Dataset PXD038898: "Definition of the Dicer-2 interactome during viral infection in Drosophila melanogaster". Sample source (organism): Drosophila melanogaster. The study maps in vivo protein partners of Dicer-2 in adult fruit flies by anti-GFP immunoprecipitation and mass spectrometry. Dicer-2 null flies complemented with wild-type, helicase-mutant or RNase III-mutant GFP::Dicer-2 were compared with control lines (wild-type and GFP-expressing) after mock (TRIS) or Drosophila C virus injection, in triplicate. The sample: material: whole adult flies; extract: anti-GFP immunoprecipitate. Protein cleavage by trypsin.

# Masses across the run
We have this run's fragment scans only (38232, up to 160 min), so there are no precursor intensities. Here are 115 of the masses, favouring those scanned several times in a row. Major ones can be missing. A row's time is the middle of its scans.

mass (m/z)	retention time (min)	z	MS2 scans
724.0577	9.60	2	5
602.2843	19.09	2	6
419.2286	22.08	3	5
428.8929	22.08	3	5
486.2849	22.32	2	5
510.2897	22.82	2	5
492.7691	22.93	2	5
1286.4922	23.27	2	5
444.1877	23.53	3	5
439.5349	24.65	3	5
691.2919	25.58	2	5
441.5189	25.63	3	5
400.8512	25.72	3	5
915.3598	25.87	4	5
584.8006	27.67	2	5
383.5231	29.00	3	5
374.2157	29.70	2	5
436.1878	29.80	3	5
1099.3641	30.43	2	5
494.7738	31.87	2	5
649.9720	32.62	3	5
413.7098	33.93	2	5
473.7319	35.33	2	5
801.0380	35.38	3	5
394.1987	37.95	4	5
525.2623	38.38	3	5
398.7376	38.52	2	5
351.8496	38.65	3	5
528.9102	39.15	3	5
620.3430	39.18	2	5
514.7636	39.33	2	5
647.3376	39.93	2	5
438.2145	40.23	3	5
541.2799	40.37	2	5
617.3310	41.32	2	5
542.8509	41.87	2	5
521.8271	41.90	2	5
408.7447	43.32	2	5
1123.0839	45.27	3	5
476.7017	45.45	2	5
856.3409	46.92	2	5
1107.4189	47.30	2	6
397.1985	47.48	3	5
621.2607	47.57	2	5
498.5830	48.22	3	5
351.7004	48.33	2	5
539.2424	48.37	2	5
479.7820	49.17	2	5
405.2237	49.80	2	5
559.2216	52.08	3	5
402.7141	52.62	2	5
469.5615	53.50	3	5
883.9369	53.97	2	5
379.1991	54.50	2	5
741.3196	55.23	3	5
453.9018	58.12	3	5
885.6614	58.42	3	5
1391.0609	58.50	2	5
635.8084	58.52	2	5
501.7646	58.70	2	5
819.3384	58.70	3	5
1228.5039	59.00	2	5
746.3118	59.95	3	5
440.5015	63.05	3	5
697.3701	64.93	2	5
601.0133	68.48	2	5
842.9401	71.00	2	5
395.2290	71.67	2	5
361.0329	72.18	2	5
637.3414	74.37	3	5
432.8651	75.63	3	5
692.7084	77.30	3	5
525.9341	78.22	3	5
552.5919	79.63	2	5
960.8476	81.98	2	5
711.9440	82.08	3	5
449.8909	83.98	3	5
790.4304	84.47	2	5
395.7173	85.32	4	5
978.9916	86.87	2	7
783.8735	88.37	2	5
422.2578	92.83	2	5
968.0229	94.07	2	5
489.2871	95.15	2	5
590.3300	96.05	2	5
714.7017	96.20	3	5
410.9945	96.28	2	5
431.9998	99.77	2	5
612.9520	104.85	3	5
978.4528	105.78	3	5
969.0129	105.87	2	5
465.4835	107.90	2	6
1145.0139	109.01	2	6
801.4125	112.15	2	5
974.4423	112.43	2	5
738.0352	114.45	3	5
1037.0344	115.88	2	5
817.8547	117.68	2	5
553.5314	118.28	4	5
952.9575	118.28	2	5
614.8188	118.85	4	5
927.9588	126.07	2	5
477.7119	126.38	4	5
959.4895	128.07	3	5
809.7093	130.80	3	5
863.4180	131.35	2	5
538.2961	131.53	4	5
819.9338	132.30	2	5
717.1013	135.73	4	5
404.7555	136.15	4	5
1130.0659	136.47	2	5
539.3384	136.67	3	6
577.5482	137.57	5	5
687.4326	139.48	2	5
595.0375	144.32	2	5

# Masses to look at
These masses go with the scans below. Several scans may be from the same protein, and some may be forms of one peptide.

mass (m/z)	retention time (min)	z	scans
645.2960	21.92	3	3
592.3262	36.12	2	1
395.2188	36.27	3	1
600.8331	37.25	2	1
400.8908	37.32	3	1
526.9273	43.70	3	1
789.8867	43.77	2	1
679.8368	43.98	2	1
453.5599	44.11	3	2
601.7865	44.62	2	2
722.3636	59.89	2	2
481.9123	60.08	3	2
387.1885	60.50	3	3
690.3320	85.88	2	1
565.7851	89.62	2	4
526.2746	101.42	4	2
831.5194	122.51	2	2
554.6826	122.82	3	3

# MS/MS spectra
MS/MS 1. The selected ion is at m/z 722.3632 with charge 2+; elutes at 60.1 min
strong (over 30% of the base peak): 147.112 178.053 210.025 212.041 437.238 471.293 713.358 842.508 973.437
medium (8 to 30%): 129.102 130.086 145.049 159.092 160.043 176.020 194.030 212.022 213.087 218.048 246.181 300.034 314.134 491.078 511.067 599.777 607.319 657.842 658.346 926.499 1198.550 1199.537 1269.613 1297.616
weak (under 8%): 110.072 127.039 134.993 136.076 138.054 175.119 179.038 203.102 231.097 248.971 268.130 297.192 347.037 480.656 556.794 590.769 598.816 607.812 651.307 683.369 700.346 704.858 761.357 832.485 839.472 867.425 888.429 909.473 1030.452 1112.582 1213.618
Shortlist:
  ETTWSRPDGPAVK (firm)
Fragment annotation: {"y1-18": 129.102, "y1-17": 130.086, "y1": 147.112, "imm W": 159.092, "a2": 203.102, "b2-18": 213.087, "b2": 231.097, "y2": 246.181, "b3-18": 314.134, "y5": 471.293, "y10(2+)": 556.794, "b11-18(2+)": 590.769, "b11(2+)": 599.777, "y11(2+)": 607.319, "y12(2+)": 657.842, "y12(2+) isotope": 658.346, "y7": 683.369, "p-18(2+)": 713.358, "b6": 761.357, "y8": 839.472, "y9-17": 909.473, "y9": 926.499, "b8": 973.437, "b9": 1030.452, "y10": 1112.582, "b11": 1198.550, "a12": 1269.613, "b12": 1297.616}

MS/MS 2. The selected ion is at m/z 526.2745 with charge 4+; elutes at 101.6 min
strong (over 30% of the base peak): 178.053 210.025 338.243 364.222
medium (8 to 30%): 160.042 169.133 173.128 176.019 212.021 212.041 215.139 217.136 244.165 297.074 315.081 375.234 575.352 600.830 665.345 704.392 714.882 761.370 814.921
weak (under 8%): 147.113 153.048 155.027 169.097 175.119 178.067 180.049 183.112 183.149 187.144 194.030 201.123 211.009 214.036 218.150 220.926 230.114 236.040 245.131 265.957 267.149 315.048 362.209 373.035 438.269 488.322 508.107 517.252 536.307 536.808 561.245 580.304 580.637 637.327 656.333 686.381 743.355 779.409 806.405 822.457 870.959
Shortlist:
  IMTQAEVEEMAKRPAQAAK (firm)
Fragment annotation: {"y1": 147.113, "y2-17": 201.123, "a2": 217.136, "y2": 218.150, "b2": 245.131, "y10(2+)": 536.307, "y10(2+) isotope": 536.808, "y11(2+)": 600.830, "y12(2+)": 665.345, "y13(2+)": 714.882, "y14(2+)": 779.409, "y15-17(2+)": 806.405, "y15(2+)": 814.921}
Probable co-eluting peptide: SLKDTDTLESLSLR (3+, m/z 526.62): y1 175.119, y3 375.234, y4 488.322, y5 575.352, y6 704.392, b7 761.370

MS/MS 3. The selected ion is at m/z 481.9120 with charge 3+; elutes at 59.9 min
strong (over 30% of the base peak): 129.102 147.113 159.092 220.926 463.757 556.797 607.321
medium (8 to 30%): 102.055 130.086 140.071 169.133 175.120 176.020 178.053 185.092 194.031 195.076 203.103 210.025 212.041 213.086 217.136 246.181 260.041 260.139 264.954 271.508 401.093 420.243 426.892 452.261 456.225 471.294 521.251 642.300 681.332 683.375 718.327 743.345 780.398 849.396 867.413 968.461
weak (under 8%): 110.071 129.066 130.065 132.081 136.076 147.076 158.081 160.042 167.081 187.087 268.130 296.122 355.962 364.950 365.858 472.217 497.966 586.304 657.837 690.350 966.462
Same neutral mass as scan 1, in a different charge state and at about the same time. The peaks in common include scan 1's y1, y2, y5, y7, y10(2+) and y11(2+).
Shortlist:
  ETTWSRPDGPAVK (firm)
Fragment annotation: {"a1": 102.055, "y1-18": 129.102, "y1-17": 130.086, "y1": 147.113, "imm W": 159.092, "a2": 203.103, "b2-18": 213.086, "y2": 246.181, "y8(2+)": 420.243, "y9(2+)": 463.757, "y5": 471.294, "y10(2+)": 556.797, "y11(2+)": 607.321, "y7": 683.375, "b6-18": 743.345}

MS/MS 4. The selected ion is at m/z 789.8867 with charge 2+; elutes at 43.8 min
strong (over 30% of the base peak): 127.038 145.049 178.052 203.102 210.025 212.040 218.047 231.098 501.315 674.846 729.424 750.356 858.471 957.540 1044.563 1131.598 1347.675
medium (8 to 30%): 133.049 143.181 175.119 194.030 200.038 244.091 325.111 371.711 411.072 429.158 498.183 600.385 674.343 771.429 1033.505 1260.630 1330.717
Shortlist:
  TESESSVEEVPTKR with an M+1 precursor (firm)
Fragment annotation: {"y1": 175.119, "a2": 203.102, "b2": 231.098, "b4-18": 429.158, "y4": 501.315, "y5": 600.385, "y12(2+)": 674.343, "y12(2+) isotope": 674.846, "y6": 729.424, "y7": 858.471, "y8": 957.540, "y9": 1044.563, "y10": 1131.598, "y11": 1260.630, "y12": 1347.675}

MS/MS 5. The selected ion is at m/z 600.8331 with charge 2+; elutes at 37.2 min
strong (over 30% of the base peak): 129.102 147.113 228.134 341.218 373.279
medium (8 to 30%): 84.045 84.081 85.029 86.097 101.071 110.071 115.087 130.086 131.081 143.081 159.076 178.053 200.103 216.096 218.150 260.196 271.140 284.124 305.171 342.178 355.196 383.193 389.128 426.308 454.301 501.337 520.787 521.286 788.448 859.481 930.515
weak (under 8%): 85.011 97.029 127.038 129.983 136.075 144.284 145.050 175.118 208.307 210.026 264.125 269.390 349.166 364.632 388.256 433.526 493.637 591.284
Shortlist:
  AAQAAALEKEAK (firm)
Fragment annotation: {"imm E-18": 84.045, "imm K-17": 84.081, "imm L/I": 86.097, "imm Q": 101.071, "a2": 115.087, "y1-18": 129.102, "y1-17": 130.086, "b2": 143.081, "y1": 147.113, "y2": 218.150, "b3": 271.140, "b4": 342.178, "y10-18(2+)": 520.787, "y10-17(2+)": 521.286, "y7": 788.448, "y8": 859.481, "y9": 930.515}

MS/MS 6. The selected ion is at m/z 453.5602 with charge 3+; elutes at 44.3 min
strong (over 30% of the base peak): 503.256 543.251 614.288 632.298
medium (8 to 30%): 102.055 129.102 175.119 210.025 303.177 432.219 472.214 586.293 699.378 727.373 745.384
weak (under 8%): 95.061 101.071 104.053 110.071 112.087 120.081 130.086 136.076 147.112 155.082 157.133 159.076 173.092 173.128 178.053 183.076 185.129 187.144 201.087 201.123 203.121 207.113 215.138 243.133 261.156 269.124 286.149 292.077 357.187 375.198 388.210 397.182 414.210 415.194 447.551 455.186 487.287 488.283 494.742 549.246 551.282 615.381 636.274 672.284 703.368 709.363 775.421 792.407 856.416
Shortlist:
  RAEDAALEAEQR (firm)
Fragment annotation: {"imm Q": 101.071, "imm E": 102.055, "imm R-17": 112.087, "internal AL-28": 157.133, "internal AE-28": 173.092, "y1": 175.119, "internal AE-18": 183.076, "internal AL": 185.129, "internal AE": 201.087, "internal LE-28": 215.138, "internal LE": 243.133, "y2-17": 286.149, "y2": 303.177, "b3": 357.187, "y3-18": 414.210, "y3-17": 415.194, "y3": 432.219, "b4-17": 455.186, "b4": 472.214, "y4": 503.256, "b5": 543.251, "a6": 586.293, "b6": 614.288, "y5": 632.298, "a7": 699.378, "b7-18": 709.363, "b7": 727.373, "y6": 745.384, "b8": 856.416}

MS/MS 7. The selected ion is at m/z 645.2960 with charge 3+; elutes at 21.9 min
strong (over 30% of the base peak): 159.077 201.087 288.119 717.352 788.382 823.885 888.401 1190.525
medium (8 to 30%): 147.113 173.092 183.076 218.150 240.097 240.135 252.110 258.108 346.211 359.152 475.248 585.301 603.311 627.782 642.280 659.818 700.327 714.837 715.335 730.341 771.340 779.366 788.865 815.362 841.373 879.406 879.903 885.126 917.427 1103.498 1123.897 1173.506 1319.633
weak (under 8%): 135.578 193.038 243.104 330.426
Shortlist:
  SAEAEQKSGEEANQEQAK (firm)
Fragment annotation: {"y1": 147.113, "b2": 159.077, "internal AE-28": 173.092, "internal AE-18": 183.076, "internal AE": 201.087, "y2": 218.150, "internal EQ-18": 240.097, "internal EQ": 258.108, "b3": 288.119, "y3": 346.211, "b4": 359.152, "y4": 475.248, "y5-18": 585.301, "y5": 603.311, "y12(2+)": 659.818, "y6-17": 700.327, "y13-18(2+)": 714.837, "y13-17(2+)": 715.335, "y6": 717.352, "y14-18(2+)": 779.366, "y7": 788.382, "y15-17(2+)": 815.362, "y15(2+)": 823.885, "y16-18(2+)": 879.406, "y16-17(2+)": 879.903, "b9": 888.401, "y8": 917.427, "y10": 1103.498, "y11-17": 1173.506, "y11": 1190.525}

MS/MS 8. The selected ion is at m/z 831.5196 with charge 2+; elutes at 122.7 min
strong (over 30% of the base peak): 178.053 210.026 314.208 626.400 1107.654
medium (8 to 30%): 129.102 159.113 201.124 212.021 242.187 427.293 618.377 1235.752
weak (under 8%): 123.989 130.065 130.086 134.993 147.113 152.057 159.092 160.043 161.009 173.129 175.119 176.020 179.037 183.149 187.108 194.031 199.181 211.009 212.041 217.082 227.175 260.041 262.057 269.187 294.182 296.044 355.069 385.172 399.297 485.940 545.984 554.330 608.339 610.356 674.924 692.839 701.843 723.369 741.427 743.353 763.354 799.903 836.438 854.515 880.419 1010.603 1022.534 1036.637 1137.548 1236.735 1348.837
Shortlist:
  SLIIKPGVIDPAVIAR (firm)
Fragment annotation: {"a2": 173.129, "y1": 175.119, "internal LI-28": 199.181, "b2": 201.124, "internal LI": 227.175, "internal IK": 242.187, "b3": 314.208, "a4": 399.297, "b4": 427.293, "y11(2+)": 554.330, "y12(2+)": 618.377, "y6": 626.400, "y13(2+)": 674.924, "y7": 741.427, "y8": 854.515, "y10": 1010.603, "b10": 1036.637, "y11": 1107.654, "y12": 1235.752, "y13": 1348.837}

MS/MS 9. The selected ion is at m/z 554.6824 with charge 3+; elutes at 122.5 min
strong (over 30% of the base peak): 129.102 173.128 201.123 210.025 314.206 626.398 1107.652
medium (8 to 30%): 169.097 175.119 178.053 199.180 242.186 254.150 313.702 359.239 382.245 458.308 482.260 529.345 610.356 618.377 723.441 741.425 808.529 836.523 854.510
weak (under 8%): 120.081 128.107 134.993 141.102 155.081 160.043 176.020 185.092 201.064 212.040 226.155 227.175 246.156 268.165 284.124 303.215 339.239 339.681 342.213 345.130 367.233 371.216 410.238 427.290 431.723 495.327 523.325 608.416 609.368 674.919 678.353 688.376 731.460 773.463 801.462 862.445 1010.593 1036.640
The same neutral mass as scan 8, in a different charge state and at about the same time. Recurring here: that scan's y1, y6, y7, y8, y10, y11, y12(2+) and y13(2+).
Shortlist:
  SLIIKPGVIDPAVIAR (firm)
Fragment annotation: {"internal PA-28": 141.102, "internal PG": 155.081, "internal PA": 169.097, "a2": 173.128, "y1": 175.119, "internal LI-28": 199.180, "b2": 201.123, "internal KP": 226.155, "internal LI": 227.175, "internal IK": 242.186, "y2": 246.156, "internal PGV": 254.150, "internal PAV": 268.165, "internal DPA": 284.124, "y6(2+)": 313.702, "b3": 314.206, "internal IKP": 339.239, "y3-17": 342.213, "y3": 359.239, "internal PGVI": 367.233, "y7(2+)": 371.216, "internal KPGV": 382.245, "b4": 427.290, "y4": 458.308, "internal PGVID": 482.260, "y5": 529.345, "y6-17": 609.368, "y12(2+)": 618.377, "y6": 626.398, "y13(2+)": 674.919, "y14(2+)": 731.460, "y7": 741.425, "b8": 808.529, "y8": 854.510, "y10": 1010.593, "b10": 1036.640, "y11": 1107.652}

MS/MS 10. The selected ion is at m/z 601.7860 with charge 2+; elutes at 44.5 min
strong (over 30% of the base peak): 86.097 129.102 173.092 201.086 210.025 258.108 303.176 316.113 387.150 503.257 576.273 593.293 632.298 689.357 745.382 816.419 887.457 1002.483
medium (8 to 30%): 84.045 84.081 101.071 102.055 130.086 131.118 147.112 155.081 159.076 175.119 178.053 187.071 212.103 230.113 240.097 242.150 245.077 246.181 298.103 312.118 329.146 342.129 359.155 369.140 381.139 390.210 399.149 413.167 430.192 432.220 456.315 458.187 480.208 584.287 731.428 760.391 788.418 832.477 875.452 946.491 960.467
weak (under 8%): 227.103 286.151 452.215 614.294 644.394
Relative to scan 6, the neutral mass is about 156.10 Da lighter. Shared peaks include that scan's y1, y2, y3, y4, y5 and y6. Moved by the same mass: scan 6's b3 to 201.086 (b2 here), b4 to 316.113 (b3 here), b5 to 387.150 (b4 here), b6 to 458.187 (b5 here).
Shortlist:
  AEDAALEAEQR (firm)
Fragment annotation: {"imm E-18": 84.045, "imm L/I": 86.097, "imm Q": 101.071, "imm E": 102.055, "internal DA-28": 159.076, "a2": 173.092, "y1": 175.119, "internal DA": 187.071, "b2": 201.086, "internal ED": 245.077, "y2-17": 286.151, "b3-18": 298.103, "y2": 303.176, "b3": 316.113, "a4": 359.155, "b4-18": 369.140, "b4": 387.150, "a5": 430.192, "y3": 432.220, "b5": 458.187, "y4": 503.257, "y5-18": 614.294, "y5": 632.298, "y6": 745.382, "y7": 816.419, "y8": 887.457, "y9": 1002.483}
Probable co-eluting peptide: QEASVIGESGAR (2+, m/z 602.30): b2 258.108, b3 329.146, y4 390.210, y6 576.273, y7 689.357, y9 875.452, y10 946.491

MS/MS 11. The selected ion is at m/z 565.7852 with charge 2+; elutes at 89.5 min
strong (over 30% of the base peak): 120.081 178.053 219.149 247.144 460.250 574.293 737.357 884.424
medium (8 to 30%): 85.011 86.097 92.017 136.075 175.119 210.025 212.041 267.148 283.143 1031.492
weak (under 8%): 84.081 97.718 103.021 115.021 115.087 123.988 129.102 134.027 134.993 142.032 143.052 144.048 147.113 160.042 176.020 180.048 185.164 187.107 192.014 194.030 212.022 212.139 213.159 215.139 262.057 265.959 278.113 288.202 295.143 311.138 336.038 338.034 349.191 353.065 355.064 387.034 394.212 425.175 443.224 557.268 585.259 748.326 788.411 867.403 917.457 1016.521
Shortlist:
  VFFYNPSTR (firm)
Fragment annotation: {"imm F": 120.081, "imm Y": 136.075, "y1": 175.119, "a2": 219.149, "b2": 247.144, "internal FF-28": 267.148, "internal YN": 278.113, "internal FY-28": 283.143, "internal FF": 295.143, "internal FY": 311.138, "b3": 394.212, "y4-17": 443.224, "y4": 460.250, "y5": 574.293, "y6": 737.357, "y7-17": 867.403, "y7": 884.424, "y8": 1031.492}

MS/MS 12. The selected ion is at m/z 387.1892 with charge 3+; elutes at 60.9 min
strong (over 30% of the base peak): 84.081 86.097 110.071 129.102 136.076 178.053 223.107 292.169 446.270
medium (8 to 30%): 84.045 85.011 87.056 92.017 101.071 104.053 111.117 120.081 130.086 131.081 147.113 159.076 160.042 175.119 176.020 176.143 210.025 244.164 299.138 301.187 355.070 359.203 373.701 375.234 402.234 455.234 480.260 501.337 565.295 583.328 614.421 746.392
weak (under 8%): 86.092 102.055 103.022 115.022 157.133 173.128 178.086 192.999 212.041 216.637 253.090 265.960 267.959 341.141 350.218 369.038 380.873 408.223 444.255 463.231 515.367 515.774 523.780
Shortlist:
  SYYYHAVTR (firm)
Fragment annotation: {"imm H": 110.071, "imm Y": 136.076, "y1": 175.119, "a2": 223.107, "y5(2+)": 292.169, "y6(2+)": 373.701, "y3": 375.234, "y4": 446.270, "y7(2+)": 455.234, "y5": 583.328, "y6": 746.392}

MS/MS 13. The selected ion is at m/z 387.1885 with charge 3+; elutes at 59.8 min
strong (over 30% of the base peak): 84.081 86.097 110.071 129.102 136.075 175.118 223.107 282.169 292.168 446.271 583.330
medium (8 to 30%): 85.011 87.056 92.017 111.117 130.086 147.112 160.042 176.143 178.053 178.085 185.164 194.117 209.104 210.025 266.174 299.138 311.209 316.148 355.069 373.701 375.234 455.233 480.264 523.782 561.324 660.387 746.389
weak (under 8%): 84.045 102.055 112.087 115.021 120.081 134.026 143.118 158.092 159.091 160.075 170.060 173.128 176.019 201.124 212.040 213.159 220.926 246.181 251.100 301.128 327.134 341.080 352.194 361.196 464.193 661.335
The same precursor as scan 12. The peaks in common include scan 12's y1, y3, y4, y5, y5(2+), y6, y6(2+) and y7(2+).
Shortlist:
  SYYYHAVTR (firm)
Fragment annotation: {"imm H": 110.071, "imm R-17": 112.087, "imm Y": 136.075, "y1-17": 158.092, "internal VT-28": 173.128, "y1": 175.118, "internal VT": 201.124, "internal HA": 209.104, "a2": 223.107, "b2": 251.100, "y5(2+)": 292.168, "internal YY-28": 299.138, "internal YH": 301.128, "internal YY": 327.134, "y6(2+)": 373.701, "y3": 375.234, "y4": 446.271, "y7(2+)": 455.233, "internal YYH": 464.193, "y5": 583.330, "y6": 746.389}

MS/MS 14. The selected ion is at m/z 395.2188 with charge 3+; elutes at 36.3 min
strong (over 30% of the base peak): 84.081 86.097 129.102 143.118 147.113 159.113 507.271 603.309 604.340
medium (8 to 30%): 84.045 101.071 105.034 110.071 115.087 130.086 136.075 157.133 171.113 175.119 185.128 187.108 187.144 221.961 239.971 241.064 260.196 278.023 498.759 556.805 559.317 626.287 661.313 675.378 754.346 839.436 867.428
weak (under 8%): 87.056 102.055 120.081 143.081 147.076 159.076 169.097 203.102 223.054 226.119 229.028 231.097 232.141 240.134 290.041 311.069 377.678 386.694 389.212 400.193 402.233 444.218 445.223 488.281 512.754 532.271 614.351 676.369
Shortlist:
  AVNERPEQLK (firm)
Fragment annotation: {"imm E-18": 84.045, "imm K-17": 84.081, "imm L/I": 86.097, "imm N": 87.056, "imm Q": 101.071, "imm E": 102.055, "y1-18": 129.102, "y1-17": 130.086, "a2": 143.118, "y1": 147.113, "b2": 171.113, "y2": 260.196, "p-18(3+)": 389.212, "internal NER": 400.193, "y8-17(2+)": 498.759, "y8(2+)": 507.271, "y9(2+)": 556.805, "y5": 614.351}

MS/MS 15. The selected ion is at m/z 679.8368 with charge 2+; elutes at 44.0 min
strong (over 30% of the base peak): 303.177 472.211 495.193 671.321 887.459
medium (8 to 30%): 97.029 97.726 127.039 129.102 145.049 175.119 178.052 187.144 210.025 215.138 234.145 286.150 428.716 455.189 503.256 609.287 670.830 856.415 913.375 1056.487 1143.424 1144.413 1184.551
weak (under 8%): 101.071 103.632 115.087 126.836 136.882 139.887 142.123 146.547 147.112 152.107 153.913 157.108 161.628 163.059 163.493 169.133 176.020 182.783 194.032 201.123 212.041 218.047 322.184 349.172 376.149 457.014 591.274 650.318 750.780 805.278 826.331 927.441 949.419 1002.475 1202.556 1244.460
Same neutral mass as scan 6, at another charge and at about the same time. The peaks in common include scan 6's b4, b8, y1, y2 and y4.
Shortlist:
  RAEDAALEAEQR (firm)
Fragment annotation: {"imm Q": 101.071, "y1-18": 157.108, "y1": 175.119, "y2-17": 286.150, "y2": 303.177, "b8(2+)": 428.716, "b4-17": 455.189, "b4": 472.211, "y4": 503.256, "p-18(2+)": 670.830, "p-17(2+)": 671.321, "b8": 856.415, "y8": 887.459, "b9": 927.441, "y9": 1002.475, "b10": 1056.487, "b11": 1184.551, "y11": 1202.556}
Probable co-eluting peptide: LTDDSGC[+57.0215]PYDSK (2+, m/z 679.28): y1 147.112, b2 215.138, y2 234.145, y3 349.172, y5 609.287, y8 913.375, y10 1143.424

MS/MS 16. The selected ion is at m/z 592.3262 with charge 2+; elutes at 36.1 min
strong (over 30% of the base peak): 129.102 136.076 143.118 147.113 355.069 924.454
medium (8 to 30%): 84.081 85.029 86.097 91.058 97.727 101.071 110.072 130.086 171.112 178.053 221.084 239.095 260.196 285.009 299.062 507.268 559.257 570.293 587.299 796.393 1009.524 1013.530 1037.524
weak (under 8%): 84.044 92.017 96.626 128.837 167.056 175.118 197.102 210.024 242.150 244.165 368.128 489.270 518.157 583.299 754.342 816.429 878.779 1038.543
Same neutral mass as scan 14, in a different charge state and at about the same time. Shared peaks include scan 14's b2, y1, y2 and y8(2+).
Shortlist:
  AVNERPEQLK (firm)
Fragment annotation: {"imm E-18": 84.044, "imm K-17": 84.081, "imm L/I": 86.097, "imm Q": 101.071, "y1-18": 129.102, "y1-17": 130.086, "a2": 143.118, "y1": 147.113, "b2": 171.112, "y2": 260.196, "y8(2+)": 507.268, "b5": 570.293, "b7": 796.393, "b8": 924.454, "y8": 1013.530, "b9": 1037.524}

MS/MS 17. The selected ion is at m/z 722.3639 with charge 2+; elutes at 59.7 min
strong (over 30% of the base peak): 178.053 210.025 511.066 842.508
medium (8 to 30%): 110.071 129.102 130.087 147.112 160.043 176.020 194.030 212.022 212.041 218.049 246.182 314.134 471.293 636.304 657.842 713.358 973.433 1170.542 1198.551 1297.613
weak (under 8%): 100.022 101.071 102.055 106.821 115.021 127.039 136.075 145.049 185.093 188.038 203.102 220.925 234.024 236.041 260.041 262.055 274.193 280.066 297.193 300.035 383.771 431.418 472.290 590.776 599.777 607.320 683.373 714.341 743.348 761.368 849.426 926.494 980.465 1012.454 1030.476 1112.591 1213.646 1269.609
The same neutral mass as scan 3, in a different charge state and at about the same time. The peaks in common include scan 3's y1, y2, y5, y7 and y11(2+).
Shortlist:
  ETTWSRPDGPAVK (firm)
Fragment annotation: {"a1": 102.055, "y1-18": 129.102, "y1-17": 130.087, "y1": 147.112, "a2": 203.102, "y2": 246.182, "b3-18": 314.134, "y5": 471.293, "b11-18(2+)": 590.776, "b11(2+)": 599.777, "y11(2+)": 607.320, "y12(2+)": 657.842, "y7": 683.373, "p-18(2+)": 713.358, "b6-18": 743.348, "b6": 761.368, "y9": 926.494, "b8": 973.433, "b9-18": 1012.454, "b9": 1030.476, "y10": 1112.591, "b11": 1198.551, "y11": 1213.646, "b12": 1297.613}

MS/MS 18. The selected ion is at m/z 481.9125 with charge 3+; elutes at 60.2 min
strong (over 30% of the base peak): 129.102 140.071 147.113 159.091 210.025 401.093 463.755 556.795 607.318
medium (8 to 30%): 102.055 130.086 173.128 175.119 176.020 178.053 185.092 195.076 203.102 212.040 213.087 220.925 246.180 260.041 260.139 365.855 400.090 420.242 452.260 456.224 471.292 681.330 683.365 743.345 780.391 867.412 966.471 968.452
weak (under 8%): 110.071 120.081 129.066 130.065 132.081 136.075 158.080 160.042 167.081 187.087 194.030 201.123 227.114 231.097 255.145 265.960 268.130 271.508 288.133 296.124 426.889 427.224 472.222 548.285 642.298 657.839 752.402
Same precursor as scan 3 and at about the same time. The peaks in common include scan 3's y1, y2, y5, y7, y8(2+), y9(2+), y10(2+) and y11(2+).
Shortlist:
  ETTWSRPDGPAVK (firm)
Fragment annotation: {"a1": 102.055, "y1-18": 129.102, "y1-17": 130.086, "y1": 147.113, "imm W": 159.091, "a2": 203.102, "b2-18": 213.087, "b2": 231.097, "y2": 246.180, "internal TW-28": 260.139, "internal TW": 288.133, "y8(2+)": 420.242, "y9(2+)": 463.755, "y5": 471.292, "y10-17(2+)": 548.285, "y10(2+)": 556.795, "y11(2+)": 607.318, "y12(2+)": 657.839, "y7": 683.365, "b6-18": 743.345}

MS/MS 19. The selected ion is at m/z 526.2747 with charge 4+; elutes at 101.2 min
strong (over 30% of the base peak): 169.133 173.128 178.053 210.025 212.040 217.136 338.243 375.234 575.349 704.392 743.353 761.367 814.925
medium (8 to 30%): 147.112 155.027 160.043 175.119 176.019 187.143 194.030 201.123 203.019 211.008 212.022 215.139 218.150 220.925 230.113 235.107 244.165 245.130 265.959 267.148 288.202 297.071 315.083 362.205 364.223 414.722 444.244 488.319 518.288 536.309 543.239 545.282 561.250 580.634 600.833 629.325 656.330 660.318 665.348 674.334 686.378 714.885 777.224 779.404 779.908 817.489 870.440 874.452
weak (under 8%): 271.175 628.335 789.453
Same precursor as scan 2 and at about the same time. The peaks in common include scan 2's y1, y2, y10(2+), y11(2+), y12(2+), y13(2+), y14(2+) and y15(2+).
Shortlist:
  IMTQAEVEEMAKRPAQAAK (firm)
Fragment annotation: {"y1": 147.112, "y2-17": 201.123, "a2": 217.136, "y2": 218.150, "b2": 245.130, "y3-18": 271.175, "y10(2+)": 536.309, "b5": 545.282, "y11(2+)": 600.833, "y12(2+)": 665.348, "y13(2+)": 714.885, "y14(2+)": 779.404, "y14(2+) isotope": 779.908, "y15(2+)": 814.925, "y16-17(2+)": 870.440}
Probable co-eluting peptide: SLKDTDTLESLSLR (3+, m/z 526.62): y1 175.119, y2 288.202, y3 375.234, b4 444.244, y4 488.319, y5 575.349, b6 660.318, y6 704.392, b7 761.367, b8 874.452

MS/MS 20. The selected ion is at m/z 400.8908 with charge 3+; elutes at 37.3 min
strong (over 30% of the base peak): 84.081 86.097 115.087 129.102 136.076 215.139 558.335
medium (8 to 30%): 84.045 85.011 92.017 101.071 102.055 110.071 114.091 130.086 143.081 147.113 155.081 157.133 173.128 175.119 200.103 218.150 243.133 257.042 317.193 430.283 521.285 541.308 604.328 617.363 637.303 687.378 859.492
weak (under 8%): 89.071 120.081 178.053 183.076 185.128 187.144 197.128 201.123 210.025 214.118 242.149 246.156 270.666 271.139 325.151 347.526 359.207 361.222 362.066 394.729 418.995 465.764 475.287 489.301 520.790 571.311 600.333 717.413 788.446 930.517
The same neutral mass as scan 5, at another charge and at about the same time. Shared peaks include that scan's b2, b3, y1, y2, y7, y8 and y9.
Shortlist:
  AAQAAALEKEAK (firm)
Fragment annotation: {"imm E-18": 84.045, "imm K-17": 84.081, "imm L/I": 86.097, "imm Q": 101.071, "imm E": 102.055, "a2": 115.087, "y1-18": 129.102, "y1-17": 130.086, "b2": 143.081, "y1": 147.113, "y2-17": 201.123, "internal AAA": 214.118, "y2": 218.150, "b3": 271.139, "b4-17": 325.151, "y6(2+)": 359.207, "y7(2+)": 394.729, "y9(2+)": 465.764, "y4": 475.287, "y10-18(2+)": 520.790, "y10-17(2+)": 521.285, "y5": 604.328, "y6": 717.413, "y7": 788.446, "y8": 859.492, "y9": 930.517}

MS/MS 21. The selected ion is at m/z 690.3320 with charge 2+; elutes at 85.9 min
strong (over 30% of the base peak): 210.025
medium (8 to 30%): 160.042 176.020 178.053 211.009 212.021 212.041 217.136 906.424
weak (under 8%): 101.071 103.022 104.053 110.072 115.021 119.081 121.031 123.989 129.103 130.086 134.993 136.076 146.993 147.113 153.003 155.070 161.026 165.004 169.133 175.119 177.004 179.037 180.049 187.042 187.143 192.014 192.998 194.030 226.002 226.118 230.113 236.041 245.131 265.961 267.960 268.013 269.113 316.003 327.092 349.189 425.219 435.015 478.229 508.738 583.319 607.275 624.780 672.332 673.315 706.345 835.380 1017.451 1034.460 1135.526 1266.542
Shortlist:
  IMTQAEVEEMAK (firm)
Fragment annotation: {"imm Q": 101.071, "imm M": 104.053, "y1-18": 129.103, "y1-17": 130.086, "y1": 147.113, "a2": 217.136, "b2": 245.131, "y3": 349.189, "y4": 478.229, "y9-18(2+)": 508.738, "y5": 607.275, "y11-18(2+)": 624.780, "y6": 706.345, "y7": 835.380, "y8": 906.424, "y9-17": 1017.451, "y10": 1135.526}

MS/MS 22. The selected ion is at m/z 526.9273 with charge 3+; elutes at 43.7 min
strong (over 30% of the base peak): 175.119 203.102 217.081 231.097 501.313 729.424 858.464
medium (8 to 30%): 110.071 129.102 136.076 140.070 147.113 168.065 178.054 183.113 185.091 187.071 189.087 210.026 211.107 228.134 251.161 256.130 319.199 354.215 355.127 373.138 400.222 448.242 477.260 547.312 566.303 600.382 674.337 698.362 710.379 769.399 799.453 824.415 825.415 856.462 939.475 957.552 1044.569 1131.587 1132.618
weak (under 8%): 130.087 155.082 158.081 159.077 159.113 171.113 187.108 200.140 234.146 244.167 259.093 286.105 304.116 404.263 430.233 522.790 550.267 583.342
Shortlist:
  TESESSVEEVPTKR with an M+1 precursor (firm)
Fragment annotation: {"internal SV-28": 159.113, "y1": 175.119, "internal SV": 187.108, "internal ES-28": 189.087, "a2": 203.102, "internal ES": 217.081, "b2": 231.097, "y4(2+)": 251.161, "internal EE": 259.093, "internal SES-18": 286.105, "internal SES": 304.116, "y3": 404.263, "y4": 501.313, "y9(2+)": 522.790, "y10(2+)": 566.303, "y5": 600.382, "y12(2+)": 674.337, "y6": 729.424, "y7": 858.464, "y9": 1044.569, "y10": 1131.587}

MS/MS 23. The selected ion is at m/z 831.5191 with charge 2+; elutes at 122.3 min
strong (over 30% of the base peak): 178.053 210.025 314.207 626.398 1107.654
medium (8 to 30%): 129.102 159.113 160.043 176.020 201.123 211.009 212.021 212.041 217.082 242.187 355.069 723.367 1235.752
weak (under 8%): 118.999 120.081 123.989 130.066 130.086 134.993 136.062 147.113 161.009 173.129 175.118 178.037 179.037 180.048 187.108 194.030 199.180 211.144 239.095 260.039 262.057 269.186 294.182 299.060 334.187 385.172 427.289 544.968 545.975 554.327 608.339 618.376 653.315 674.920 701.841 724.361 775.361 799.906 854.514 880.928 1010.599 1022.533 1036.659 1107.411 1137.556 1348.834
Same precursor as scan 8 and at about the same time. The peaks in common include that scan's y8, y10, y11, y11(2+), y12, y12(2+), y13 and y13(2+).
Shortlist:
  SLIIKPGVIDPAVIAR (firm)
Fragment annotation: {"a2": 173.129, "y1": 175.118, "b2": 201.123, "b3": 314.207, "b4": 427.289, "y11(2+)": 554.327, "y12(2+)": 618.376, "y6": 626.398, "y13(2+)": 674.920, "y8": 854.514, "y10": 1010.599, "y11": 1107.654, "y12": 1235.752, "y13": 1348.834}

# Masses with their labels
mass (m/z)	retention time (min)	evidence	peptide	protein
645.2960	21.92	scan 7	SAEAEQKSGEEANQEQAK	Uncharacterized protein, isoform C (A0A0B4KFB8)
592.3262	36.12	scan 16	AVNERPEQLK	Uncharacterized protein, isoform C (A0A0B4KFB8)
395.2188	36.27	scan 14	AVNERPEQLK	Uncharacterized protein, isoform C (A0A0B4KFB8)
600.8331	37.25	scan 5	AAQAAALEKEAK	Uncharacterized protein, isoform C (A0A0B4KFB8)
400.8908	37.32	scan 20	AAQAAALEKEAK	Uncharacterized protein, isoform C (A0A0B4KFB8)
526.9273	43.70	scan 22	TESESSVEEVPTKR with an M+1 precursor	Uncharacterized protein, isoform C (A0A0B4KFB8)
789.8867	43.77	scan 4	TESESSVEEVPTKR with an M+1 precursor	Uncharacterized protein, isoform C (A0A0B4KFB8)
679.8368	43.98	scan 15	RAEDAALEAEQR	Uncharacterized protein, isoform C (A0A0B4KFB8)
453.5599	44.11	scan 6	RAEDAALEAEQR	Uncharacterized protein, isoform C (A0A0B4KFB8)
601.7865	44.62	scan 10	AEDAALEAEQR	Uncharacterized protein, isoform C (A0A0B4KFB8)
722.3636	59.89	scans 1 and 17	ETTWSRPDGPAVK	Uncharacterized protein, isoform C (A0A0B4KFB8)
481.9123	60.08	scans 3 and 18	ETTWSRPDGPAVK	Uncharacterized protein, isoform C (A0A0B4KFB8)
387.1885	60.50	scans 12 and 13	SYYYHAVTR	Uncharacterized protein, isoform C (A0A0B4KFB8)
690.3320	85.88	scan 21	IMTQAEVEEMAK	Uncharacterized protein, isoform C (A0A0B4KFB8)
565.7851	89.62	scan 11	VFFYNPSTR	Uncharacterized protein, isoform C (A0A0B4KFB8)
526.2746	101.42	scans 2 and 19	IMTQAEVEEMAKRPAQAAK	Uncharacterized protein, isoform C (A0A0B4KFB8)
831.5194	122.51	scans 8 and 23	SLIIKPGVIDPAVIAR	Uncharacterized protein, isoform C (A0A0B4KFB8)
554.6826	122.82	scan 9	SLIIKPGVIDPAVIAR	Uncharacterized protein, isoform C (A0A0B4KFB8)

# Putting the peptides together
- Scans 1, 2, 3, 4, 5, 6, 7, 8, 9, 10, 11, 12, 13, 14, 15, 16, 17, 18, 19, 20, 21, 22 and 23: 12 peptides of Uncharacterized protein, isoform C (CG31367, A0A0B4KFB8). These scans cover residues 127-167, 278-293, 393-404, 453-461, 480-489, 495-512, 541-554 and 563-574 of its 1123 residues.